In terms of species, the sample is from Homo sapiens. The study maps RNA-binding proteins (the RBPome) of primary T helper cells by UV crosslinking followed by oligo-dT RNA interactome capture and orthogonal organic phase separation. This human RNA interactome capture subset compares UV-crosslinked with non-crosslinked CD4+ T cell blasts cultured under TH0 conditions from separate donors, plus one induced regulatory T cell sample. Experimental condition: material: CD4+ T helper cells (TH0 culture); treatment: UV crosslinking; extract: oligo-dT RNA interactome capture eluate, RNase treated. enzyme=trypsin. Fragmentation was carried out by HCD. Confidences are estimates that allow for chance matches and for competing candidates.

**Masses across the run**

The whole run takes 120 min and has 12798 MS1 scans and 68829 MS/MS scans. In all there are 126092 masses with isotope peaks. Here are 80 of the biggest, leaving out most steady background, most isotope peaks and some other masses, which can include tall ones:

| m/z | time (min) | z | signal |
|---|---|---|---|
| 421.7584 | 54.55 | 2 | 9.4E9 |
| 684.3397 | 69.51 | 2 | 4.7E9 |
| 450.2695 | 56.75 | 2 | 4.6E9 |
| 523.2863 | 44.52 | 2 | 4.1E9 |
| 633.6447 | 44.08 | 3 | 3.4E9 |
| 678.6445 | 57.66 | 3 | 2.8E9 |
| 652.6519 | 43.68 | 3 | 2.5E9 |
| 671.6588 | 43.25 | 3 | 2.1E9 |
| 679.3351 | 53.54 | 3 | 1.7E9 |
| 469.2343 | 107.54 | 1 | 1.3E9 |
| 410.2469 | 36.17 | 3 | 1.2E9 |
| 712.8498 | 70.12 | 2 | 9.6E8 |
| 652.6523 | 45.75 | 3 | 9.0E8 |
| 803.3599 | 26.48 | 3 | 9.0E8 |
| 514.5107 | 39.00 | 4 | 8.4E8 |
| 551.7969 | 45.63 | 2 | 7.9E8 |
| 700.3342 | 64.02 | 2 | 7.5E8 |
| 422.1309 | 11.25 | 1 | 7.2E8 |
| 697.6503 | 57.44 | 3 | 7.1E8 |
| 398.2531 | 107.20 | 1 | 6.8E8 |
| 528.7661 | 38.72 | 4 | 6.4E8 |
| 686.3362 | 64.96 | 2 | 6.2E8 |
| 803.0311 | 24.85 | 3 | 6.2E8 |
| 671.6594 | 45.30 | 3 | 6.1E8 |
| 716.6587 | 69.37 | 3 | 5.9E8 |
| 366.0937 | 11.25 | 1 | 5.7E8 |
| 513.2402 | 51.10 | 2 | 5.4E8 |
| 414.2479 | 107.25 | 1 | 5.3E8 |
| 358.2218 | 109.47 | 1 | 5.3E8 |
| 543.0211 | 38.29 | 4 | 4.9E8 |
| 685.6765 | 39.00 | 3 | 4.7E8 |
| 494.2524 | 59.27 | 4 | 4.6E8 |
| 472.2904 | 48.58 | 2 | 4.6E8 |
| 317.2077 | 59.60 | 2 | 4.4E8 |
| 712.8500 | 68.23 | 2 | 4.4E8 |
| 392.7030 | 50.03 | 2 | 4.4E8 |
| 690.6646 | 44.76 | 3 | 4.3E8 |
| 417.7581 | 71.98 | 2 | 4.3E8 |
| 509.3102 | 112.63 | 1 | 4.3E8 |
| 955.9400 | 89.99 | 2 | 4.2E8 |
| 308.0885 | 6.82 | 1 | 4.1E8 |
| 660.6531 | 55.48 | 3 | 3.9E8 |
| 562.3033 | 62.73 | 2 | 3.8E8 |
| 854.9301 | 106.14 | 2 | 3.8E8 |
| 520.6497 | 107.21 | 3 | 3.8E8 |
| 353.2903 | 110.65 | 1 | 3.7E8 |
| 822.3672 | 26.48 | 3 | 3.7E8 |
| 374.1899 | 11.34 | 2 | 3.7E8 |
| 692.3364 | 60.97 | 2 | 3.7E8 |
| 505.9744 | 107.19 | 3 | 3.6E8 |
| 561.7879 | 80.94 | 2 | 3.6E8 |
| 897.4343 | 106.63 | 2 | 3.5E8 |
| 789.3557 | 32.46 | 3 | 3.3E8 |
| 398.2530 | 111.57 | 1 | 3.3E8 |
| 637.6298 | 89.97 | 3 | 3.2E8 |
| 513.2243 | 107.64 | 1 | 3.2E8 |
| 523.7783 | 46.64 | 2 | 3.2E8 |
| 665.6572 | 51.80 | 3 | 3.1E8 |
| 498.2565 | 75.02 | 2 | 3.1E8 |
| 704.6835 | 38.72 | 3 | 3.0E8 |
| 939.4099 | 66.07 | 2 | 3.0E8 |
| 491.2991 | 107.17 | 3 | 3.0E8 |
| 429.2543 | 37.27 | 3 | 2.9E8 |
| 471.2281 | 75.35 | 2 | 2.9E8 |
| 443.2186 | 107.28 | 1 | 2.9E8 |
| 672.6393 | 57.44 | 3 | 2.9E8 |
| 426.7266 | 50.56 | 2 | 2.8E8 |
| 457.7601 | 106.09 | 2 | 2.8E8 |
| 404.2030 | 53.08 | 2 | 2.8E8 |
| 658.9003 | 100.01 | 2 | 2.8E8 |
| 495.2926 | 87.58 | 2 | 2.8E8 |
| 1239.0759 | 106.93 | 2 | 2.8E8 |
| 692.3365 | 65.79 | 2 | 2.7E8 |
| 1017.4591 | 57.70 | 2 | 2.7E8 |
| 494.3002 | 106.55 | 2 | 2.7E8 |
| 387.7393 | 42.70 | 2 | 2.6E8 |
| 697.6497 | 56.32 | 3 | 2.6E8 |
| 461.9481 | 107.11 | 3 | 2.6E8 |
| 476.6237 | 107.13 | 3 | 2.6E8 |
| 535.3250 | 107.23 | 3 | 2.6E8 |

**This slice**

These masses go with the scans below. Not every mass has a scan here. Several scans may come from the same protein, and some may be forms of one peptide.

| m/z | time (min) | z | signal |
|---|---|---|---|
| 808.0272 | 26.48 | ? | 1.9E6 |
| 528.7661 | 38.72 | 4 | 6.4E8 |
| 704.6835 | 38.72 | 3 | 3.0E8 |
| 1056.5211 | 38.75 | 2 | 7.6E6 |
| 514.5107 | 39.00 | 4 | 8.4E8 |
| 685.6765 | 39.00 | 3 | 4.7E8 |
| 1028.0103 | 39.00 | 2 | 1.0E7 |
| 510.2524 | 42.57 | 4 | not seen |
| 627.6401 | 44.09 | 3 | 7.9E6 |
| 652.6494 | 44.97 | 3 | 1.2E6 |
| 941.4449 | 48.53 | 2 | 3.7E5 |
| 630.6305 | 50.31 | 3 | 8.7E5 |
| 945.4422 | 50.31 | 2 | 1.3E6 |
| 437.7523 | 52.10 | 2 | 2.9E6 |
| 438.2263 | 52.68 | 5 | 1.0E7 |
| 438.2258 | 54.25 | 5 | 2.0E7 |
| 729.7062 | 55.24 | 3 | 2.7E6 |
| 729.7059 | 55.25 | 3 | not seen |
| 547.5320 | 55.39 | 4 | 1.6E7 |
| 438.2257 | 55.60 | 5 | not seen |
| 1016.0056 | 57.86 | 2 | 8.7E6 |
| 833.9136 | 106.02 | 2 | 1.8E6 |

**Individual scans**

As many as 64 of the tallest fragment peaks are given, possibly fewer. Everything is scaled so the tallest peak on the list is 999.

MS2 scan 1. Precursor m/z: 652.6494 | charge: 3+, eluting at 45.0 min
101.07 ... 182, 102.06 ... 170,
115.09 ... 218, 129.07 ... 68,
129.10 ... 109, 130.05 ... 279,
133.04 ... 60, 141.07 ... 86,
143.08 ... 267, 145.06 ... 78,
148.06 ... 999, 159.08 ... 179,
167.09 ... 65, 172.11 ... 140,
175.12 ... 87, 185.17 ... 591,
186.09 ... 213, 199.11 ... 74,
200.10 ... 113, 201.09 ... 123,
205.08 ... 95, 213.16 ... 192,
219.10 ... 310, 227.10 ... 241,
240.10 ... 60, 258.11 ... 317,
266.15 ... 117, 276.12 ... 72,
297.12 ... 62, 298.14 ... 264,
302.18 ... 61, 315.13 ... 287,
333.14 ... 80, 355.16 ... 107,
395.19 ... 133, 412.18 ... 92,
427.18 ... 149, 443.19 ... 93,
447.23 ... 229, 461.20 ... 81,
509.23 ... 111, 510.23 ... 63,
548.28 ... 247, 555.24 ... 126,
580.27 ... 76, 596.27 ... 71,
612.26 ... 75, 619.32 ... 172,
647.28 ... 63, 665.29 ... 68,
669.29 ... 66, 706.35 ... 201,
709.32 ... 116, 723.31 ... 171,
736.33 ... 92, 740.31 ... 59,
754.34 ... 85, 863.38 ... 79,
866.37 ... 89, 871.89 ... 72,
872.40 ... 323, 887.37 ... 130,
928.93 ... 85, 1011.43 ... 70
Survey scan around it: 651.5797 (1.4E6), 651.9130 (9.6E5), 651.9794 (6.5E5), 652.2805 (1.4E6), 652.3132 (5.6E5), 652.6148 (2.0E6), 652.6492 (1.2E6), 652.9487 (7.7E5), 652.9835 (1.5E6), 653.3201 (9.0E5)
Fragment assignments: 101.07: Imm-Q, 133.04: Imm-C(cam), 175.12: y1, 185.17: a2, 213.16: b2, 447.23: y4, 548.28: y5, 619.32: y6, 706.35: y7, 723.31: y14 2+, 863.38: y17-H2O 2+, 866.37: y8, 872.40: y17 2+, 928.93: y18 2+
Sequence: VLGQLH(+57.02)GGPSSC(+57.02)SATGTNR, probability 0.65
From: Protease 1 (P15636, Achromobacter lyticus), a common contaminant, if the peptide is right

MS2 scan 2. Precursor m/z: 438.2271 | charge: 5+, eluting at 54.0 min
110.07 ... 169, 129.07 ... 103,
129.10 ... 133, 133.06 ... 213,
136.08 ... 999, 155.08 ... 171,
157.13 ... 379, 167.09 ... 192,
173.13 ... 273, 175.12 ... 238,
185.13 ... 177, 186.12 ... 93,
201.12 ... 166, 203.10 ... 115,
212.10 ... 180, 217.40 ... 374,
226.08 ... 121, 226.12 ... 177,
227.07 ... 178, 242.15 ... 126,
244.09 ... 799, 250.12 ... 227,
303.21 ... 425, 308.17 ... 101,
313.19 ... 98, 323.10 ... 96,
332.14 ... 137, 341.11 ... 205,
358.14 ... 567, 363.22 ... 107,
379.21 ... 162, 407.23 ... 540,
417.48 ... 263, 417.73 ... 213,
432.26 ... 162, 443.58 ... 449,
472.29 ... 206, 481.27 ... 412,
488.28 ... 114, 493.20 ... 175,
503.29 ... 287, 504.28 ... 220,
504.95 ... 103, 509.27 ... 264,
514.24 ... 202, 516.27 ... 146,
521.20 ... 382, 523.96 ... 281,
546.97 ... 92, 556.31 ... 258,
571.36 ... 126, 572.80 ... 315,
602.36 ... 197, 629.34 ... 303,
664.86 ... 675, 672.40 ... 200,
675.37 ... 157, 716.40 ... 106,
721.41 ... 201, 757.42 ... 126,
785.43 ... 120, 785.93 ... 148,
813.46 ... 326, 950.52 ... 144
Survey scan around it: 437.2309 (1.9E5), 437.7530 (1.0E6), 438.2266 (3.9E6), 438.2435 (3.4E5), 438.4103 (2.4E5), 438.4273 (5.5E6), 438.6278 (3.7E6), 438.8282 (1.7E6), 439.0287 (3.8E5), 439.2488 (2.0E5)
Fragment assignments: 110.07: Imm-H, 129.07: int. GA, 136.08: Imm-Y, 155.08: int. PG, 157.13: int. AI-CO, 175.12: y1, 185.13: int. AI, 212.10: int. PN, 226.08: b2-H2O, 226.12: int. PGA, 227.07: b2-NH3, 242.15: int. GAI, 244.09: b2, 303.21: y2, 308.17: int. IH(+57.02), 313.19: int. GAIA, 332.14: int. H(+57.02)H, 341.11: b3-NH3, 358.14: b3, 379.21: int. AIH(+57.02), 407.23: y7 2+, 432.26: y3, 443.58: y11 3+, 481.27: y12 3+, 493.20: a4, 503.29: y4, 504.95: y13 3+, 516.27: int. AIH(+57.02)H, 521.20: b4, 523.96: y14 3+, 556.31: y15 3+, 572.80: y9 2+, 602.36: y5, 629.34: y10 2+, 664.86: y11 2+, 716.40: y6, 721.41: y12 2+, 785.43: y14 2+, 785.93: y14 2+ isotope, 813.46: y7, 950.52: y8
Sequence: DQNYPGAIAIH(+57.02)HPNVAEKR, probability 0.45; DQNYPGAIAIHH(+57.02)PNVAEKR, probability 0.30
From: Protease 1 (P15636, Achromobacter lyticus), a common contaminant, if the peptide is right

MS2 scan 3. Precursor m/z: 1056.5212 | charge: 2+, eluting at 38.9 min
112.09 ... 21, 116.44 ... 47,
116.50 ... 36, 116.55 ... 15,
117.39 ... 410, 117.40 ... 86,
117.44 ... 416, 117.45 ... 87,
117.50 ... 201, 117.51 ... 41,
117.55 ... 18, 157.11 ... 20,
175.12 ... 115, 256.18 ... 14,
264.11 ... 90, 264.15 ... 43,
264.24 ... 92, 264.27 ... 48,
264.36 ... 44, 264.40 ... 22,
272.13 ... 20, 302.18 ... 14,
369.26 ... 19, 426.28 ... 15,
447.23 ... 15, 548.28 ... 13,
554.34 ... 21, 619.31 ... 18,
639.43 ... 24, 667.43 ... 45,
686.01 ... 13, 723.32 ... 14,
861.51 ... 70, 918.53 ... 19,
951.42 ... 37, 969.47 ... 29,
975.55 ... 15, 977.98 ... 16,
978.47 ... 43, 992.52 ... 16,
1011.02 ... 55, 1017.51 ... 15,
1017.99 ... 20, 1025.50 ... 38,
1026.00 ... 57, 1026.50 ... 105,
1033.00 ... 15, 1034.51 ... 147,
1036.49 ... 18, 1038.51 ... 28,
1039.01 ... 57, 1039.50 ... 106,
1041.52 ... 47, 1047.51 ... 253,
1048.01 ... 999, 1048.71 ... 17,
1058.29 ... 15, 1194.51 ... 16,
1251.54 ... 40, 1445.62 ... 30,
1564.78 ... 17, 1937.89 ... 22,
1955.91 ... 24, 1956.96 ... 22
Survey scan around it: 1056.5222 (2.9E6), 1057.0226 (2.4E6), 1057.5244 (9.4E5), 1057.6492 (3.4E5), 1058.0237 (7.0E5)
Fragment assignments: 112.09: Imm-R-NH3, 157.11: y1-H2O, 175.12: y1, 256.18: b2, 272.13: y2-NH3, 369.26: b3, 426.28: b4, 447.23: y4, 548.28: y5, 554.34: b5, 619.31: y6, 639.43: a6, 667.43: b6, 723.32: y14 2+, 861.51: b7, 918.53: b8, 969.47: b19 2+, 975.55: b9, 978.47: y19 2+, 1047.51: parent-H2O 2+, 1048.01: parent-NH3 2+, 1194.51: y12, 1251.54: y13, 1445.62: y14, 1564.78: b15, 1937.89: b19, 1955.91: y19
Sequence: RVLGQLH(+57.02)GGPSSC(+57.02)SATGTNR, probability 0.90
From: Protease 1 (P15636, Achromobacter lyticus), a common contaminant

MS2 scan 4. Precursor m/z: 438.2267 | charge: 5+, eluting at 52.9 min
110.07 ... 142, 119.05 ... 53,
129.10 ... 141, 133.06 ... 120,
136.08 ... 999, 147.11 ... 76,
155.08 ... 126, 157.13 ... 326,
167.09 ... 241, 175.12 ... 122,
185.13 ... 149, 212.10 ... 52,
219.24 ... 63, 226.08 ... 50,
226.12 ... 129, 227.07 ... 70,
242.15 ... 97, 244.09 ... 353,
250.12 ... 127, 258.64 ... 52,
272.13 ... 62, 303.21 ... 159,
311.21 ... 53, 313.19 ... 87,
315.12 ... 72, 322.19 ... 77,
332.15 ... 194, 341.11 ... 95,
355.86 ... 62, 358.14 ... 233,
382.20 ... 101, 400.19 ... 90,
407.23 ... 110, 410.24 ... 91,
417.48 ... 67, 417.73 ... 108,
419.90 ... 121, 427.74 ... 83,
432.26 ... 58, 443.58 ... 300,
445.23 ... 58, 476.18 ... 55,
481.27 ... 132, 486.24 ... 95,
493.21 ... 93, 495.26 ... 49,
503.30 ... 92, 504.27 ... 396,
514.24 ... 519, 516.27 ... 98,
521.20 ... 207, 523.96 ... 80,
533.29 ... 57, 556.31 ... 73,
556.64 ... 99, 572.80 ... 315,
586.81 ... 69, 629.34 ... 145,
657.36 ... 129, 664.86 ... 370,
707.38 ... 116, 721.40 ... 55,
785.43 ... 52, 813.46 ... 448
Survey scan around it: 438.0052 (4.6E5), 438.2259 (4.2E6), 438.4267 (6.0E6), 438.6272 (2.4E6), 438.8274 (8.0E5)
Fragment assignments: 110.07: Imm-H, 136.08: Imm-Y, 155.08: int. PG, 157.13: int. AI-CO, 175.12: y1, 185.13: int. AI, 212.10: int. PN, 226.08: b2-H2O, 226.12: int. PGA, 227.07: b2-NH3, 242.15: int. GAI, 244.09: b2, 303.21: y2, 313.19: int. GAIA, 322.19: int. AIH, 332.15: int. HH(+57.02), 341.11: b3-NH3, 358.14: b3, 382.20: y9 3+, 407.23: y7 2+, 410.24: int. PGAIA, 419.90: y10 3+, 432.26: y3, 443.58: y11 3+, 445.23: int. IHH(+57.02), 481.27: y12 3+, 493.21: a4, 495.26: y8-H2O 2+, 503.30: y4, 504.27: y8 2+, 516.27: int. AIHH(+57.02), 521.20: b4, 523.96: y14 3+, 556.31: y15 3+, 556.64: y15 3+ isotope, 572.80: y9 2+, 629.34: y10 2+, 664.86: y11 2+, 721.40: y12 2+, 785.43: y14 2+, 813.46: y7
Sequence: DQNYPGAIAIHH(+57.02)PNVAEKR, probability 0.85; DQNYPGAIAIH(+57.02)HPNVAEKR, probability 0.05
From: Protease 1 (P15636, Achromobacter lyticus), a common contaminant

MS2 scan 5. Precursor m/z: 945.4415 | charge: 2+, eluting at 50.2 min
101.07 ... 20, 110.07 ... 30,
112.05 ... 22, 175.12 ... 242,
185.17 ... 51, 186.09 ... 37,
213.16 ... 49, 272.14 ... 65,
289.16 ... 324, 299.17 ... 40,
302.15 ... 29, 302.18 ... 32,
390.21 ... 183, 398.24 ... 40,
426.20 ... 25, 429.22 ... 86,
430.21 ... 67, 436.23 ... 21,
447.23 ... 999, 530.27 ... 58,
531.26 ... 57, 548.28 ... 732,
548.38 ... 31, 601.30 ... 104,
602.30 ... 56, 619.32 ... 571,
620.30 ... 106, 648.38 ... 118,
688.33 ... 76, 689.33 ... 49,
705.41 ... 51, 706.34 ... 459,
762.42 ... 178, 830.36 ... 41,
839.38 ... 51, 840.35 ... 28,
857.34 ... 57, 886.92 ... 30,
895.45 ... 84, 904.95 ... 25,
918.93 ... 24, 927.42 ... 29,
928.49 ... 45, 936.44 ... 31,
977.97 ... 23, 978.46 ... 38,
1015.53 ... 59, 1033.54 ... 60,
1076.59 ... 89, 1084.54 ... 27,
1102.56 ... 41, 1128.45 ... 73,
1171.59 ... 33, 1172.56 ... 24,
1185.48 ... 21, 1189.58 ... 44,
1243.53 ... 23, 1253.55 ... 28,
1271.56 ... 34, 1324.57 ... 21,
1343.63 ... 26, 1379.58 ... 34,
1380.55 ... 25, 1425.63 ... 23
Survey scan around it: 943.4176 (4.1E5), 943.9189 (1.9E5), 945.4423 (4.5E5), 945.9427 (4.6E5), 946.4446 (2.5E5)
Compared with scan 3, the neutral mass is about 222.16 Da lighter. The peaks in common include that scan's y1, y4, y5 and y6.
Fragment assignments: 101.07: Imm-Q, 110.07: Imm-H, 175.12: y1, 185.17: a2, 186.09: int. GQ, 213.16: b2, 272.14: y2-NH3, 289.16: y2, 299.17: int. LGQ, 390.21: y3, 398.24: b4, 429.22: y4-H2O, 430.21: y4-NH3, 436.23: int. GQLH, 447.23: y4, 530.27: y5-H2O, 531.26: y5-NH3, 548.28: y5, 601.30: y6-H2O, 602.30: y6-NH3, 619.32: y6, 648.38: b6, 688.33: y7-H2O, 689.33: y7-NH3, 705.41: b7, 706.34: y7, 762.42: b8, 830.36: y17-H2O 2+, 857.34: y8, 928.49: b10-H2O, 936.44: parent-H2O 2+, 1015.53: b11-H2O, 1033.54: b11, 1128.45: y11, 1185.48: y12, 1253.55: b13-H2O, 1271.56: b13, 1379.58: y14, 1425.63: b15-H2O
Sequence: VLGQLHGGPSSC(+47.98)SATGTNR, probability 0.90
From: Protease 1 (P15636, Achromobacter lyticus), a common contaminant

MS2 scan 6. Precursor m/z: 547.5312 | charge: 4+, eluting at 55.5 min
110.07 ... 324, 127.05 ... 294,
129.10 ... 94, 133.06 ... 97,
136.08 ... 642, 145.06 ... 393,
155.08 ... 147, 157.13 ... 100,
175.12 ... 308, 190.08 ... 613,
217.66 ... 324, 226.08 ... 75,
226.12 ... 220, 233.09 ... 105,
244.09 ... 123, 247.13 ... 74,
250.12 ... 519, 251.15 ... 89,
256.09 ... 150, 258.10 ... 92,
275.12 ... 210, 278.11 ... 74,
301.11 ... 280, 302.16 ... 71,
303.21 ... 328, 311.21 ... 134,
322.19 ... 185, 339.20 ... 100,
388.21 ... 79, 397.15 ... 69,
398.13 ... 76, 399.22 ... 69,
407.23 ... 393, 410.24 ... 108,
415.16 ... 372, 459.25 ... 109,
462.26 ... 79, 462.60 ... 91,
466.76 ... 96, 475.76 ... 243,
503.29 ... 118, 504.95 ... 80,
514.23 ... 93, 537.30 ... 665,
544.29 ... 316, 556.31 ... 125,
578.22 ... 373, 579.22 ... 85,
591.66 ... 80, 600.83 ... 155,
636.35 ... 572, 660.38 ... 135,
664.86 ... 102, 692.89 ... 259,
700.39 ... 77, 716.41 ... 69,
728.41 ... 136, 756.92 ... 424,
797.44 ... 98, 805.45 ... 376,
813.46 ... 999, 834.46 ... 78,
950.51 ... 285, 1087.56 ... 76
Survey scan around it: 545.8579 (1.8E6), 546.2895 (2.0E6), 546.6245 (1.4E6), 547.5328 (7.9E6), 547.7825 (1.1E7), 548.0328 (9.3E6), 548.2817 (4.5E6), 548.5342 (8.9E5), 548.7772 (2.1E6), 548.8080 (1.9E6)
Fragment assignments: 110.07: Imm-H, 136.08: Imm-Y, 145.06: a1, 155.08: int. PG, 175.12: y1, 226.12: int. PGA, 247.13: int. HH-CO, 250.12: int. NY-CO, 251.15: int. IH, 275.12: int. HH, 278.11: int. NY, 301.11: b2, 303.21: y2, 322.19: int. AIH, 339.20: int. PGAI, 388.21: int. IHH, 397.15: b3-H2O, 398.13: b3-NH3, 407.23: y7 2+, 410.24: int. PGAIA, 415.16: b3, 459.25: int. AIHH, 462.26: y12 3+, 462.60: y12 3+ isotope, 466.76: y8-H2O 2+, 475.76: y8 2+, 503.29: y4, 504.95: y14 3+, 537.30: y15 3+, 544.29: y9 2+, 578.22: b4, 591.66: y16 3+, 600.83: y10 2+, 636.35: y11 2+, 692.89: y12 2+, 716.41: y6, 728.41: y13 2+, 756.92: y14 2+, 805.45: y15 2+, 813.46: y7, 950.51: y8, 1087.56: y9
Sequence: D(+57.02)QNYPGAIAIHHPNVAEKR, probability 0.35; (+57.02)-DQNYPGAIAIHHPNVAEKR, probability 0.30
From: Protease 1 (P15636, Achromobacter lyticus), a common contaminant, if the peptide is right

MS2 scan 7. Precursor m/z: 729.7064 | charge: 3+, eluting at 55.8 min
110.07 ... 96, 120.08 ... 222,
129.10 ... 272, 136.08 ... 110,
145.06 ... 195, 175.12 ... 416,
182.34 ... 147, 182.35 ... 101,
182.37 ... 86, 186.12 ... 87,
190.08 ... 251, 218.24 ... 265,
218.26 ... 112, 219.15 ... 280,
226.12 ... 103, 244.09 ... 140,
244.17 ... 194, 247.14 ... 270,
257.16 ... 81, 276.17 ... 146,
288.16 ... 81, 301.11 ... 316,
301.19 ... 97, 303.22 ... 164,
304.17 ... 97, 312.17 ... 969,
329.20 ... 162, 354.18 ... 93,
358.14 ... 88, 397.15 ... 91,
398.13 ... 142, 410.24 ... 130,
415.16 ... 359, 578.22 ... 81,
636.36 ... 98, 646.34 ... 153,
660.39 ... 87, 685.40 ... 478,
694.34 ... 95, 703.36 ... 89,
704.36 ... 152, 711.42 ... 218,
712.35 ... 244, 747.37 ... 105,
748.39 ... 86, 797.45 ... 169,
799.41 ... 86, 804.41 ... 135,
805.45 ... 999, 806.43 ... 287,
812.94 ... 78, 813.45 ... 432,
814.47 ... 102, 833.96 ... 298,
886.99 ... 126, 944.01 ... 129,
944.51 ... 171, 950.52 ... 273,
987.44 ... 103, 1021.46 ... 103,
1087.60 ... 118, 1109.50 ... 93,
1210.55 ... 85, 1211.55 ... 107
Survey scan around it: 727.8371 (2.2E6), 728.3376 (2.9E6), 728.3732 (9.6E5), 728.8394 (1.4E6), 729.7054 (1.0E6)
Fragment assignments: 110.07: Imm-H, 136.08: Imm-Y, 145.06: a1, 175.12: y1, 226.12: int. PGA, 301.11: b2, 303.22: y2, 397.15: b3-H2O, 398.13: b3-NH3, 415.16: b3, 578.22: b4, 636.36: y11 2+, 805.45: y15 2+, 813.45: y7, 886.99: y16 2+, 944.01: y17 2+, 944.51: y17 2+ isotope, 950.52: y8, 987.44: b9
Sequence: D(+57.02)QNYPGAIAIHHPNVAEKR, probability 0.45; (+57.02)-DQNYPGAIAIHHPNVAEKR, probability 0.25
From: Protease 1 (P15636, Achromobacter lyticus), a common contaminant, if the peptide is right

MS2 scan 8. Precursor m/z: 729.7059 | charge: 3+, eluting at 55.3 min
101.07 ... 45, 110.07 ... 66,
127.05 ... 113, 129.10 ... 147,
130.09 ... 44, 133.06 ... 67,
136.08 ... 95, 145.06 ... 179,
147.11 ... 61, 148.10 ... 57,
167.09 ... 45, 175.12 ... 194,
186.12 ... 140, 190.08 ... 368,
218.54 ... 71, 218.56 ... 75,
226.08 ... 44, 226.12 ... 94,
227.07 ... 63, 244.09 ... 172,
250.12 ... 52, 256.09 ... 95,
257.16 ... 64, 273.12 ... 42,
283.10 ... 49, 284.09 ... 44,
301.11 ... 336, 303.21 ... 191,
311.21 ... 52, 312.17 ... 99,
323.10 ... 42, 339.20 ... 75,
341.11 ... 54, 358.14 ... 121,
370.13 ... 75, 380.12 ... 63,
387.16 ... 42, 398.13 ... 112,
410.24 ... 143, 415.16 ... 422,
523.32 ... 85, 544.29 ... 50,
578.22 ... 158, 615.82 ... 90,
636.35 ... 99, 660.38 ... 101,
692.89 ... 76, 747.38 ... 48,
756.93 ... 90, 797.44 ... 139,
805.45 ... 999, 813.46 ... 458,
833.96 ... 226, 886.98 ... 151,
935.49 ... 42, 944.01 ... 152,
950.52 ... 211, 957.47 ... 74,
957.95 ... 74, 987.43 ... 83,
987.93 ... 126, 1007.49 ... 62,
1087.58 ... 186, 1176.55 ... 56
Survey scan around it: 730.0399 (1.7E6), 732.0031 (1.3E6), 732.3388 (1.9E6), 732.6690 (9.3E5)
Fragment assignments: 101.07: Imm-Q, 110.07: Imm-H, 136.08: Imm-Y, 145.06: a1, 175.12: y1, 226.12: int. PGA, 273.12: a2, 283.10: b2-H2O, 284.09: b2-NH3, 301.11: b2, 303.21: y2, 339.20: int. PGAI, 387.16: a3, 398.13: b3-NH3, 410.24: int. PGAIA, 415.16: b3, 523.32: int. PGAIAI, 544.29: y9 2+, 578.22: b4, 636.35: y11 2+, 756.93: y14 2+, 805.45: y15 2+, 813.46: y7, 886.98: y16 2+, 935.49: y17-NH3 2+, 944.01: y17 2+, 950.52: y8, 1087.58: y9
Sequence: (+57.02)-DQNYPGAIAIHHPNVAEKR, probability 0.40; D(+57.02)QNYPGAIAIHHPNVAEKR, probability 0.30
From: Protease 1 (P15636, Achromobacter lyticus), a common contaminant, if the peptide is right

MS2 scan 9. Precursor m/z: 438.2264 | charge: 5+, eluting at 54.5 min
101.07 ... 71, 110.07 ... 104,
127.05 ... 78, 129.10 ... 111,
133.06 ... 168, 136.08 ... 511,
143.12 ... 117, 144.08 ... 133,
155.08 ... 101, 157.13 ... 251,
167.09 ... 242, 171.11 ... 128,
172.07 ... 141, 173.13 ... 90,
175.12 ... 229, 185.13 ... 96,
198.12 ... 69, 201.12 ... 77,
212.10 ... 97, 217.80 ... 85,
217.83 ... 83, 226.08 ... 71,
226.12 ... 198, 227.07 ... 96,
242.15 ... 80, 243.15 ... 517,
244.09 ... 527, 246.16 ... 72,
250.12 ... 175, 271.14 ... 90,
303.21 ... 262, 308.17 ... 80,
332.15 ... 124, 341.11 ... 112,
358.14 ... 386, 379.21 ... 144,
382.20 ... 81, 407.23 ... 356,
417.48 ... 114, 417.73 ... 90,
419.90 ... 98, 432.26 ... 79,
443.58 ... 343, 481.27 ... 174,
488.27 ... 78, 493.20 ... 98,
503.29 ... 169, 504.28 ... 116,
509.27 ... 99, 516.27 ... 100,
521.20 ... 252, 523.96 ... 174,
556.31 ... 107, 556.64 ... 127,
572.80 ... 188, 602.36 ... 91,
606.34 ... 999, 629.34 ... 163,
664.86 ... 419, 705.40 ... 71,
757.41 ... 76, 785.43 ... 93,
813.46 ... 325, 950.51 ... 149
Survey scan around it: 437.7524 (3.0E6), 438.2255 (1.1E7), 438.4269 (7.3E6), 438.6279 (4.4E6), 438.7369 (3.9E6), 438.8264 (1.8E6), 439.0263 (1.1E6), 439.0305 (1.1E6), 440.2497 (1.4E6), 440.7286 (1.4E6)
Same precursor as scan 4, but 2 min later. A modification may sit on another residue here, which would move the fragments between the two sites. Recurring here: scan 4's y10 2+, y10 3+, y11 2+, y11 3+, y12 3+, y14 2+, y14 3+ and y15 3+.
Fragment assignments: 101.07: Imm-Q, 110.07: Imm-H, 136.08: Imm-Y, 143.12: int. VA-CO, 155.08: int. PG, 157.13: int. AI-CO, 171.11: int. VA, 175.12: y1, 185.13: int. AI, 212.10: int. PN, 226.08: b2-H2O, 226.12: int. PGA, 227.07: b2-NH3, 242.15: int. GAI, 243.15: y4-H2O 2+, 244.09: b2, 303.21: y2, 308.17: int. IH(+57.02), 332.15: int. H(+57.02)H, 341.11: b3-NH3, 358.14: b3, 379.21: int. AIH(+57.02), 382.20: y9 3+, 407.23: y7 2+, 419.90: y10 3+, 432.26: y3, 443.58: y11 3+, 481.27: y12 3+, 493.20: a4, 503.29: y4, 516.27: int. AIH(+57.02)H, 521.20: b4, 523.96: y14 3+, 556.31: y15 3+, 556.64: y15 3+ isotope, 572.80: y9 2+, 602.36: y5, 629.34: y10 2+, 664.86: y11 2+, 785.43: y14 2+, 813.46: y7, 950.51: y8
Sequence: DQNYPGAIAIH(+57.02)HPNVAEKR, probability 0.55; DQNYPGAIAIHH(+57.02)PNVAEKR, probability 0.15
From: Protease 1 (P15636, Achromobacter lyticus), a common contaminant, if the peptide is right

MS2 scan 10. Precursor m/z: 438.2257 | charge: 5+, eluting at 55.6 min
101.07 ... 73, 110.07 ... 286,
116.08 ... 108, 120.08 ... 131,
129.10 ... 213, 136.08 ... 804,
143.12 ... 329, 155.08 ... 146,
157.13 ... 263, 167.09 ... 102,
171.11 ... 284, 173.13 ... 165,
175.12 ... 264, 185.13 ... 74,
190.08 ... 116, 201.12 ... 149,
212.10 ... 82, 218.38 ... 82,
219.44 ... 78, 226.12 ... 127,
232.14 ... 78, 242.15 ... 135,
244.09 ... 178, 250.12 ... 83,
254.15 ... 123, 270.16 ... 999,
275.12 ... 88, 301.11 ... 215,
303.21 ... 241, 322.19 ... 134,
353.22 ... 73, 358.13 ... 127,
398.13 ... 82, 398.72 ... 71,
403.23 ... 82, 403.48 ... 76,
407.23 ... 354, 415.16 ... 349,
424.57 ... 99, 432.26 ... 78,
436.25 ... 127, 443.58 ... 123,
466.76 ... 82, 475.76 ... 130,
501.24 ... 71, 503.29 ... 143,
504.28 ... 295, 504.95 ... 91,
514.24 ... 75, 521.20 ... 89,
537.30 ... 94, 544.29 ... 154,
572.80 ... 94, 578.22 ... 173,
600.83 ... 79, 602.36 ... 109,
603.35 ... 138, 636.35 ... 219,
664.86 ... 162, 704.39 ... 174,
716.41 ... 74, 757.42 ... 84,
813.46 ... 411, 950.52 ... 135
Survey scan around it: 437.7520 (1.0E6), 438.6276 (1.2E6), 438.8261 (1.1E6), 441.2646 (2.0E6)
The same precursor as scan 4, but 3 min later. A modification may sit on another residue here, which would move the fragments between the two sites. The peaks in common include that scan's y1, y2, y3, y4, y7 and y7 2+.
Fragment assignments: 101.07: Imm-Q, 110.07: Imm-H, 136.08: Imm-Y, 143.12: int. VA-CO, 155.08: int. PG, 157.13: int. AI-CO, 171.11: int. VA, 175.12: y1, 185.13: int. AI, 212.10: int. PN, 226.12: int. PGA, 242.15: int. GAI, 275.12: int. HH, 301.11: b2, 303.21: y2, 322.19: int. AIH, 398.13: b3-NH3, 398.72: y7-NH3 2+, 407.23: y7 2+, 415.16: b3, 424.57: y11 3+, 432.26: y3, 466.76: y8-H2O 2+, 475.76: y8 2+, 503.29: y4, 504.95: y14 3+, 537.30: y15 3+, 544.29: y9 2+, 578.22: b4, 600.83: y10 2+, 602.36: y5, 636.35: y11 2+, 716.41: y6, 813.46: y7, 950.52: y8
Sequence: (+57.02)-DQNYPGAIAIHHPNVAEKR, probability 0.60; D(+57.02)QNYPGAIAIHHPNVAEKR, probability 0.15
From: Protease 1 (P15636, Achromobacter lyticus), a common contaminant, if the peptide is right

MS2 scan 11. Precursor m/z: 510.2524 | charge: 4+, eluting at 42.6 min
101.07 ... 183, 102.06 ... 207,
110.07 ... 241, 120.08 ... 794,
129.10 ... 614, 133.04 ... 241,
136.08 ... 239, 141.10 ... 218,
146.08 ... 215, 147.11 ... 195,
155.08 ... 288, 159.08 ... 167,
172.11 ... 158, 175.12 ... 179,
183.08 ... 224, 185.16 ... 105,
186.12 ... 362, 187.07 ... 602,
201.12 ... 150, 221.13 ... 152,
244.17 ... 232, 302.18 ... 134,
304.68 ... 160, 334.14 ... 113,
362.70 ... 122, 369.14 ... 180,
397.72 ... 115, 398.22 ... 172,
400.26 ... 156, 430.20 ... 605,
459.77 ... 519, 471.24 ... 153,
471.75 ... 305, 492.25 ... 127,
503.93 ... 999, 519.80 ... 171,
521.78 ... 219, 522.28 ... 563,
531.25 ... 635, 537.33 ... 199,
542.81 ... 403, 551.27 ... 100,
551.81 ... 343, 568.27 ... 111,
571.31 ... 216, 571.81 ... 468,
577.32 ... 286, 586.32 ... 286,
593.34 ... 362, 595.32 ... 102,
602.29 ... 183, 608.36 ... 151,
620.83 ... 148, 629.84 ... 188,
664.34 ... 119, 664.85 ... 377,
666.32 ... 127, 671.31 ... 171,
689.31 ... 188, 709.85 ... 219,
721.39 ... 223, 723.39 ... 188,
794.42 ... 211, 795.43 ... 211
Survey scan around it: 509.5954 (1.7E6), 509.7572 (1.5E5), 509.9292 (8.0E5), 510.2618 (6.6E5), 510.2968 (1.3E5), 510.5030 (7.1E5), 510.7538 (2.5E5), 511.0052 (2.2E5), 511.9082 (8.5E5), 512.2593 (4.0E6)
Fragment assignments: 101.07: Imm-Q, 110.07: Imm-H, 120.08: b2-NH3 2+, 133.04: Imm-C(cam), 175.12: y1, 430.20: y4, 459.77: b9 2+, 531.25: y5, 542.81: b11-H2O 2+, 551.81: b11 2+, 586.32: b12-H2O 2+, 595.32: b12 2+, 602.29: y6, 671.31: y7-H2O, 689.31: y7, 709.85: b14-H2O 2+
Sequence: RVLGQLHGGPSSC(+57.02)SATGTN(-17.03)R, probability 0.40
From: Protease 1 (P15636, Achromobacter lyticus), a common contaminant, if the peptide is right

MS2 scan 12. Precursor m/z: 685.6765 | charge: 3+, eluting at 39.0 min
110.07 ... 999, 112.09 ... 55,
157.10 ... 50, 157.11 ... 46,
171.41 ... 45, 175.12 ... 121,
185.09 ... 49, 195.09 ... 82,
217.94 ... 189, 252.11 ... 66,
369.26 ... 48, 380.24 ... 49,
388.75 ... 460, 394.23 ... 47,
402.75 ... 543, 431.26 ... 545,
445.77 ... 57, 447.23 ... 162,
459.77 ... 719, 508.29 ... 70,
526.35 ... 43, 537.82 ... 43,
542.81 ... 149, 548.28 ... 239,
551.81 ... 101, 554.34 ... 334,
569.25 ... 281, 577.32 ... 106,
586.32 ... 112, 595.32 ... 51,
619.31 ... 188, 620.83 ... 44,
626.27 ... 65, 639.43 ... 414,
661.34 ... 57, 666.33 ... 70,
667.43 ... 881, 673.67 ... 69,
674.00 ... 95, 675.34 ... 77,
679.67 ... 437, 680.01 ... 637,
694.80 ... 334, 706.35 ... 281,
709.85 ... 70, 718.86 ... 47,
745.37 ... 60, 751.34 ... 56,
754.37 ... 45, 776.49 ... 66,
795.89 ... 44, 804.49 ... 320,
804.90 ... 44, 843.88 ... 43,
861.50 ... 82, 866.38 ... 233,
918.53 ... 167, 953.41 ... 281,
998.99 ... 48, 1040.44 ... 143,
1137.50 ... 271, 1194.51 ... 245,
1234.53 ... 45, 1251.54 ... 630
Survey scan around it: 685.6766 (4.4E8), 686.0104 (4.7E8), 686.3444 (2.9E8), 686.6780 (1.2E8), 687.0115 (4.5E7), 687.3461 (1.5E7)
Against scan 3, the neutral mass is about 57.02 Da lighter. The peaks in common include scan 3's b5, b6, y1, y4, y5, y6, y12 and y13. Shifted by that mass, divided by the ion's charge: that scan's b7 to 804.49, b8 to 861.50, b9 to 918.53, y14 2+ to 694.80.
Fragment assignments: 110.07: Imm-H, 112.09: Imm-R-NH3, 157.10: int. PS-CO, 157.11: y1-H2O, 175.12: y1, 185.09: int. PS, 195.09: int. HG, 252.11: int. HGG, 369.26: b3, 394.23: b7-NH3 2+, 402.75: b7 2+, 431.26: b8 2+, 447.23: y4, 459.77: b9 2+, 508.29: b10 2+, 526.35: a5, 542.81: b11-H2O 2+, 548.28: y5, 551.81: b11 2+, 554.34: b5, 569.25: y11 2+, 586.32: b12-H2O 2+, 595.32: b12 2+, 619.31: y6, 626.27: y13 2+, 639.43: a6, 666.33: b13-H2O 2+, 667.43: b6, 675.34: b13 2+, 679.67: parent-H2O 3+, 680.01: parent-NH3 3+, 694.80: y14 2+, 706.35: y7, 709.85: b14-H2O 2+, 718.86: b14 2+, 745.37: b15-H2O 2+, 751.34: y15 2+, 754.37: b15 2+, 776.49: a7, 795.89: b16-H2O 2+, 804.49: b7, 804.90: b16 2+, 843.88: y17 2+, 861.50: b8, 866.38: y8, 918.53: b9, 953.41: y9, 1040.44: y10, 1137.50: y11, 1194.51: y12, 1251.54: y13
Sequence: RVLGQLHGGPSSC(+57.02)SATGTNR, probability 0.99
From: Protease 1 (P15636, Achromobacter lyticus), a common contaminant

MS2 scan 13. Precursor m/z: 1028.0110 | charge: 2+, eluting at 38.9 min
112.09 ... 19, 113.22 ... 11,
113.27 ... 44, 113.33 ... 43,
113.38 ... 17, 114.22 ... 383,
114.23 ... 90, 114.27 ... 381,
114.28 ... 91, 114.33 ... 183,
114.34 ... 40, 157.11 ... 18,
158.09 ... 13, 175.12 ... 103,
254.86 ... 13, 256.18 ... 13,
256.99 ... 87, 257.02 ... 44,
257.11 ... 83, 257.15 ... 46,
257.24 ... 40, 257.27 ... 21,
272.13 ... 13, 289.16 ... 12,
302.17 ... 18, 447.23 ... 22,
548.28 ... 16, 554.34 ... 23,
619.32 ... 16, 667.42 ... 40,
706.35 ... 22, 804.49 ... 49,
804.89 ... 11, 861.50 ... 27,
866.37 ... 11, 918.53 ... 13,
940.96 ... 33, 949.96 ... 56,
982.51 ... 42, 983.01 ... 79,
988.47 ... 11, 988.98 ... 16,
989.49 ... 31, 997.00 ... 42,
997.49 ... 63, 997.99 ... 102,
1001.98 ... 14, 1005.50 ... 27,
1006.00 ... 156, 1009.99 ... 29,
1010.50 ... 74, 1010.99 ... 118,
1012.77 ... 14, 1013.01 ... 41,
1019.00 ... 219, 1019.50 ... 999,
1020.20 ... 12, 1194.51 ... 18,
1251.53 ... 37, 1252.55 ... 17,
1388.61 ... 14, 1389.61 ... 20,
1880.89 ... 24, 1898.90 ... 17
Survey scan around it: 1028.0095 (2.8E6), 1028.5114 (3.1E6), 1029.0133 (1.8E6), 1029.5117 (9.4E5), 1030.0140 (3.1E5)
Same neutral mass as scan 12, at another charge and at about the same time. Recurring here: scan 12's y1, y4, y5, y6, y7, y8, y12 and y13.
Fragment assignments: 112.09: Imm-R-NH3, 157.11: y1-H2O, 158.09: y1-NH3, 175.12: y1, 256.18: b2, 272.13: y2-NH3, 289.16: y2, 447.23: y4, 548.28: y5, 554.34: b5, 619.32: y6, 667.42: b6, 706.35: y7, 804.49: b7, 804.89: b16 2+, 861.50: b8, 866.37: y8, 918.53: b9, 940.96: b19 2+, 949.96: y19 2+, 1019.00: parent-H2O 2+, 1019.50: parent-NH3 2+, 1194.51: y12, 1251.53: y13, 1388.61: y14, 1389.61: y14 isotope, 1880.89: b19, 1898.90: y19
Sequence: RVLGQLHGGPSSC(+57.02)SATGTNR, probability 0.99
From: Protease 1 (P15636, Achromobacter lyticus), a common contaminant

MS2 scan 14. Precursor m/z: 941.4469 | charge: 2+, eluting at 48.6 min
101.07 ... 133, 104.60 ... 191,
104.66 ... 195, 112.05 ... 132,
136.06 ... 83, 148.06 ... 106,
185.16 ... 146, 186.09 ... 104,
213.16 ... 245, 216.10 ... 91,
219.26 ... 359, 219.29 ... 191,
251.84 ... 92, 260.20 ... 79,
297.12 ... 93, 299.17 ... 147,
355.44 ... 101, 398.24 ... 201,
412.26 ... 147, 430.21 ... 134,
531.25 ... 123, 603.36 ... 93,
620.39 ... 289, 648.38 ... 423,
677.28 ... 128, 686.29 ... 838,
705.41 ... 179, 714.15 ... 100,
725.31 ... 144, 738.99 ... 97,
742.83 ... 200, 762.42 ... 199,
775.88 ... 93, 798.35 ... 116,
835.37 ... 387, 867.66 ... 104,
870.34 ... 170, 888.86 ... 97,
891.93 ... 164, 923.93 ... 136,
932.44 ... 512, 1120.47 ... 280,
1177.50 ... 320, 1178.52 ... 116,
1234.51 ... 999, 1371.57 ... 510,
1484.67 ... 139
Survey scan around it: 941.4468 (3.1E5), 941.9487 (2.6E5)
Relative to scan 5, the neutral mass is about 7.99 Da lighter. Shared peaks include that scan's b2, b4, b6, b7 and b8. Moved by the same mass: scan 5's y11 to 1120.47, y12 to 1177.50, y14 to 1371.57.
Fragment assignments: 101.07: Imm-Q, 185.16: a2, 186.09: int. GQ, 213.16: b2, 299.17: int. LGQ, 398.24: b4, 412.26: int. LGQL, 430.21: y4, 531.25: y5, 620.39: a6, 648.38: b6, 677.28: y14-H2O 2+, 686.29: y14 2+, 705.41: b7, 742.83: y15 2+, 762.42: b8, 798.35: y16-NH3 2+, 835.37: y17 2+, 891.93: y18 2+, 932.44: parent-H2O 2+, 1120.47: y11, 1177.50: y12, 1234.51: y13, 1371.57: y14, 1484.67: y15
Sequence: VLGQLHGGPSSC(+57.02)SATGTN(-17.03)R, probability 0.70
From: Protease 1 (P15636, Achromobacter lyticus), a common contaminant, if the peptide is right

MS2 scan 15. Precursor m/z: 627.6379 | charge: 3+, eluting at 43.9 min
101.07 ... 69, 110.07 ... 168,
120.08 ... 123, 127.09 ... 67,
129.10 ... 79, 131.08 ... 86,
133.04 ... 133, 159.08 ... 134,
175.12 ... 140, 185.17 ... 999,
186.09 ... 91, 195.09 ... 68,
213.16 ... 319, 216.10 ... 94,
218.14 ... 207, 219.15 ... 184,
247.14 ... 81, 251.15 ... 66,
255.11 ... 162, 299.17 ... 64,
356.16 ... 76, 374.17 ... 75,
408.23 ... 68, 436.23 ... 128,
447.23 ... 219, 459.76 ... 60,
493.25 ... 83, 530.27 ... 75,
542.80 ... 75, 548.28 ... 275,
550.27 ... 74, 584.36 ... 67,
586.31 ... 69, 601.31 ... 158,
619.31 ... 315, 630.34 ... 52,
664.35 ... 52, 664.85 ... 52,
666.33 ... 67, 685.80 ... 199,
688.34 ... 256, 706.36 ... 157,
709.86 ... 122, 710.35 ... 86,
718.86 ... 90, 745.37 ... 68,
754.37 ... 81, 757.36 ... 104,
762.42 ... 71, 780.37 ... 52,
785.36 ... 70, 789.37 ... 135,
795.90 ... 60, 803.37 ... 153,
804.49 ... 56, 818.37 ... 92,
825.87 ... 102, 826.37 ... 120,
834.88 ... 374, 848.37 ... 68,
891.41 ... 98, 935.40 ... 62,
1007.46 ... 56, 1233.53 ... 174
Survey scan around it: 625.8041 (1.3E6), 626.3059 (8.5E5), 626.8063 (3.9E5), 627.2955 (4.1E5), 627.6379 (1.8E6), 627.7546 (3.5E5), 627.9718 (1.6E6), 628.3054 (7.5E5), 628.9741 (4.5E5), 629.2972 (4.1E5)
Fragment assignments: -
Sequence: no confident match

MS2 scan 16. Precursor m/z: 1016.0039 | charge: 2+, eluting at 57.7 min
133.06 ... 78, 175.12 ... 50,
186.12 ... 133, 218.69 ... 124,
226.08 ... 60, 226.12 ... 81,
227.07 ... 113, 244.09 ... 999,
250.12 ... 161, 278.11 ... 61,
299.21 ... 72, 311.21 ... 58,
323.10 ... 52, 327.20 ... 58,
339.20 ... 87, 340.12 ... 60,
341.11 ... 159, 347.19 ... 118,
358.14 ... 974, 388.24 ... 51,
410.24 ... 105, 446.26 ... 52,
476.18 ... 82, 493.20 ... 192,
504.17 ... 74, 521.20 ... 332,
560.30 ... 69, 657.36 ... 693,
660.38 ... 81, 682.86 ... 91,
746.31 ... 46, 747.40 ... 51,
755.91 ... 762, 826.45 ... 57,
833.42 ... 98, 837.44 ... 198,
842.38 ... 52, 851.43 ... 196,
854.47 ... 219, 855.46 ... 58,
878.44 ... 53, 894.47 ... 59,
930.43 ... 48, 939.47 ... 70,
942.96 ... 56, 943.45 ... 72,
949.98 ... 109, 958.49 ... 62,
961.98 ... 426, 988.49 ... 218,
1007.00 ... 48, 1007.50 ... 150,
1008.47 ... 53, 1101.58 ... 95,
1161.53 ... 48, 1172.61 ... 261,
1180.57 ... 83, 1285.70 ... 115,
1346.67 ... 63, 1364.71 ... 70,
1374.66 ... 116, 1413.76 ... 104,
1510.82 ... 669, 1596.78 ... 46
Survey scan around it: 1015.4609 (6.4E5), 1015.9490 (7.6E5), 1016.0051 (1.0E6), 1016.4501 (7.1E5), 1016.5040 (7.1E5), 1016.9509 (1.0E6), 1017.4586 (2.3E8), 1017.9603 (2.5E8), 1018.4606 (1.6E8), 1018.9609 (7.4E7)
Compared with scan 4, this peptide measures about 156.10 Da lighter. The peaks in common include scan 4's b2, b3 and b4. Moved by the same mass: that scan's y4 to 347.19 (y3 here), y7 to 657.36 (y6 here).
Fragment assignments: 226.08: b2-H2O, 226.12: int. PGA, 227.07: b2-NH3, 244.09: b2, 250.12: int. NY-CO, 278.11: int. NY, 339.20: int. PGAI, 340.12: b3-H2O, 341.11: b3-NH3, 347.19: y3, 358.14: b3, 410.24: int. PGAIA, 446.26: y4, 493.20: a4, 504.17: b4-NH3, 521.20: b4, 560.30: y5, 657.36: y6, 746.31: b7, 747.40: y14-NH3 2+, 755.91: y14 2+, 833.42: y7-H2O, 837.44: y15 2+, 851.43: y7, 878.44: b16 2+, 894.47: y16 2+, 930.43: b9, 942.96: b17 2+, 943.45: b17 2+ isotope, 949.98: y17-NH3 2+, 958.49: y17 2+, 988.49: y8, 1007.00: parent-H2O 2+, 1007.50: parent-NH3 2+, 1101.58: y9, 1172.61: y10, 1180.57: b11, 1285.70: y11, 1346.67: a12, 1374.66: b12, 1413.76: y13, 1510.82: y14
Sequence: DQNYPGAIAIHH(+57.02)PNVAEK, probability 0.90
From: Protease 1 (P15636, Achromobacter lyticus), a common contaminant

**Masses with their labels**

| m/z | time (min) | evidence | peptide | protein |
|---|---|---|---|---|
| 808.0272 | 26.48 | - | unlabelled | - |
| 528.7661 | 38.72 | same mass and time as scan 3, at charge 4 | RVLGQLH(+57.02)GGPSSC(+57.02)SATGTNR | Protease 1 (P15636) of Achromobacter lyticus, a contaminant |
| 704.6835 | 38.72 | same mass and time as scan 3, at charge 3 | RVLGQLH(+57.02)GGPSSC(+57.02)SATGTNR | Protease 1 (P15636) of Achromobacter lyticus, a contaminant |
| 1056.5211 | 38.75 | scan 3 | RVLGQLH(+57.02)GGPSSC(+57.02)SATGTNR | Protease 1 (P15636) of Achromobacter lyticus, a contaminant |
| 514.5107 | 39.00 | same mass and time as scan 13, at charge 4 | RVLGQLHGGPSSC(+57.02)SATGTNR | Protease 1 (P15636) of Achromobacter lyticus, a contaminant |
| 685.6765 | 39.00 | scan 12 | RVLGQLHGGPSSC(+57.02)SATGTNR | Protease 1 (P15636) of Achromobacter lyticus, a contaminant |
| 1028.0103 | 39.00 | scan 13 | RVLGQLHGGPSSC(+57.02)SATGTNR | Protease 1 (P15636) of Achromobacter lyticus, a contaminant |
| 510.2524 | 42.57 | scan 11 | RVLGQLHGGPSSC(+57.02)SATGTN(-17.03)R (only a guess) | Protease 1 (P15636) of Achromobacter lyticus, a contaminant, if the peptide is right |
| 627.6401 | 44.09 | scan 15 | unlabelled | - |
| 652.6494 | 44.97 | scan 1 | VLGQLH(+57.02)GGPSSC(+57.02)SATGTNR (uncertain) | Protease 1 (P15636) of Achromobacter lyticus, a contaminant, if the peptide is right |
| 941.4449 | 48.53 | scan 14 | VLGQLHGGPSSC(+57.02)SATGTN(-17.03)R (uncertain) | Protease 1 (P15636) of Achromobacter lyticus, a contaminant, if the peptide is right |
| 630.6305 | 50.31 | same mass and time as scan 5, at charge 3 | VLGQLHGGPSSC(+47.98)SATGTNR | Protease 1 (P15636) of Achromobacter lyticus, a contaminant |
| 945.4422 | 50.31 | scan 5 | VLGQLHGGPSSC(+47.98)SATGTNR | Protease 1 (P15636) of Achromobacter lyticus, a contaminant |
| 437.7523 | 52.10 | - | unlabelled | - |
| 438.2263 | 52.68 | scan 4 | DQNYPGAIAIHH(+57.02)PNVAEKR (site uncertain) | Protease 1 (P15636) of Achromobacter lyticus, a contaminant |
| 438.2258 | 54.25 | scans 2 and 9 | DQNYPGAIAIH(+57.02)HPNVAEKR (uncertain) | Protease 1 (P15636) of Achromobacter lyticus, a contaminant, if the peptide is right |
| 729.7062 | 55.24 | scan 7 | D(+57.02)QNYPGAIAIHHPNVAEKR (only a guess) | Protease 1 (P15636) of Achromobacter lyticus, a contaminant, if the peptide is right |
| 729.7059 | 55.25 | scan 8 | (+57.02)-DQNYPGAIAIHHPNVAEKR (only a guess) | Protease 1 (P15636) of Achromobacter lyticus, a contaminant, if the peptide is right |
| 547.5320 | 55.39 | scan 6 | D(+57.02)QNYPGAIAIHHPNVAEKR (only a guess) | Protease 1 (P15636) of Achromobacter lyticus, a contaminant, if the peptide is right |
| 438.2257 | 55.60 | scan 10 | (+57.02)-DQNYPGAIAIHHPNVAEKR (uncertain) | Protease 1 (P15636) of Achromobacter lyticus, a contaminant, if the peptide is right |
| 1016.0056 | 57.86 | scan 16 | DQNYPGAIAIHH(+57.02)PNVAEK | Protease 1 (P15636) of Achromobacter lyticus, a contaminant |
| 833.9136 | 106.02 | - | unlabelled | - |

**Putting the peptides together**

- Scans 3, 4, 5, 12, 13 and 16: 4 peptides of Protease 1 (P15636, Achromobacter lyticus), a common contaminant. These scans cover residues 343-361 and 409-428 of its 653 residues. Scans 1, 2, 6, 7, 8, 9, 10, 11 and 14 may belong here too.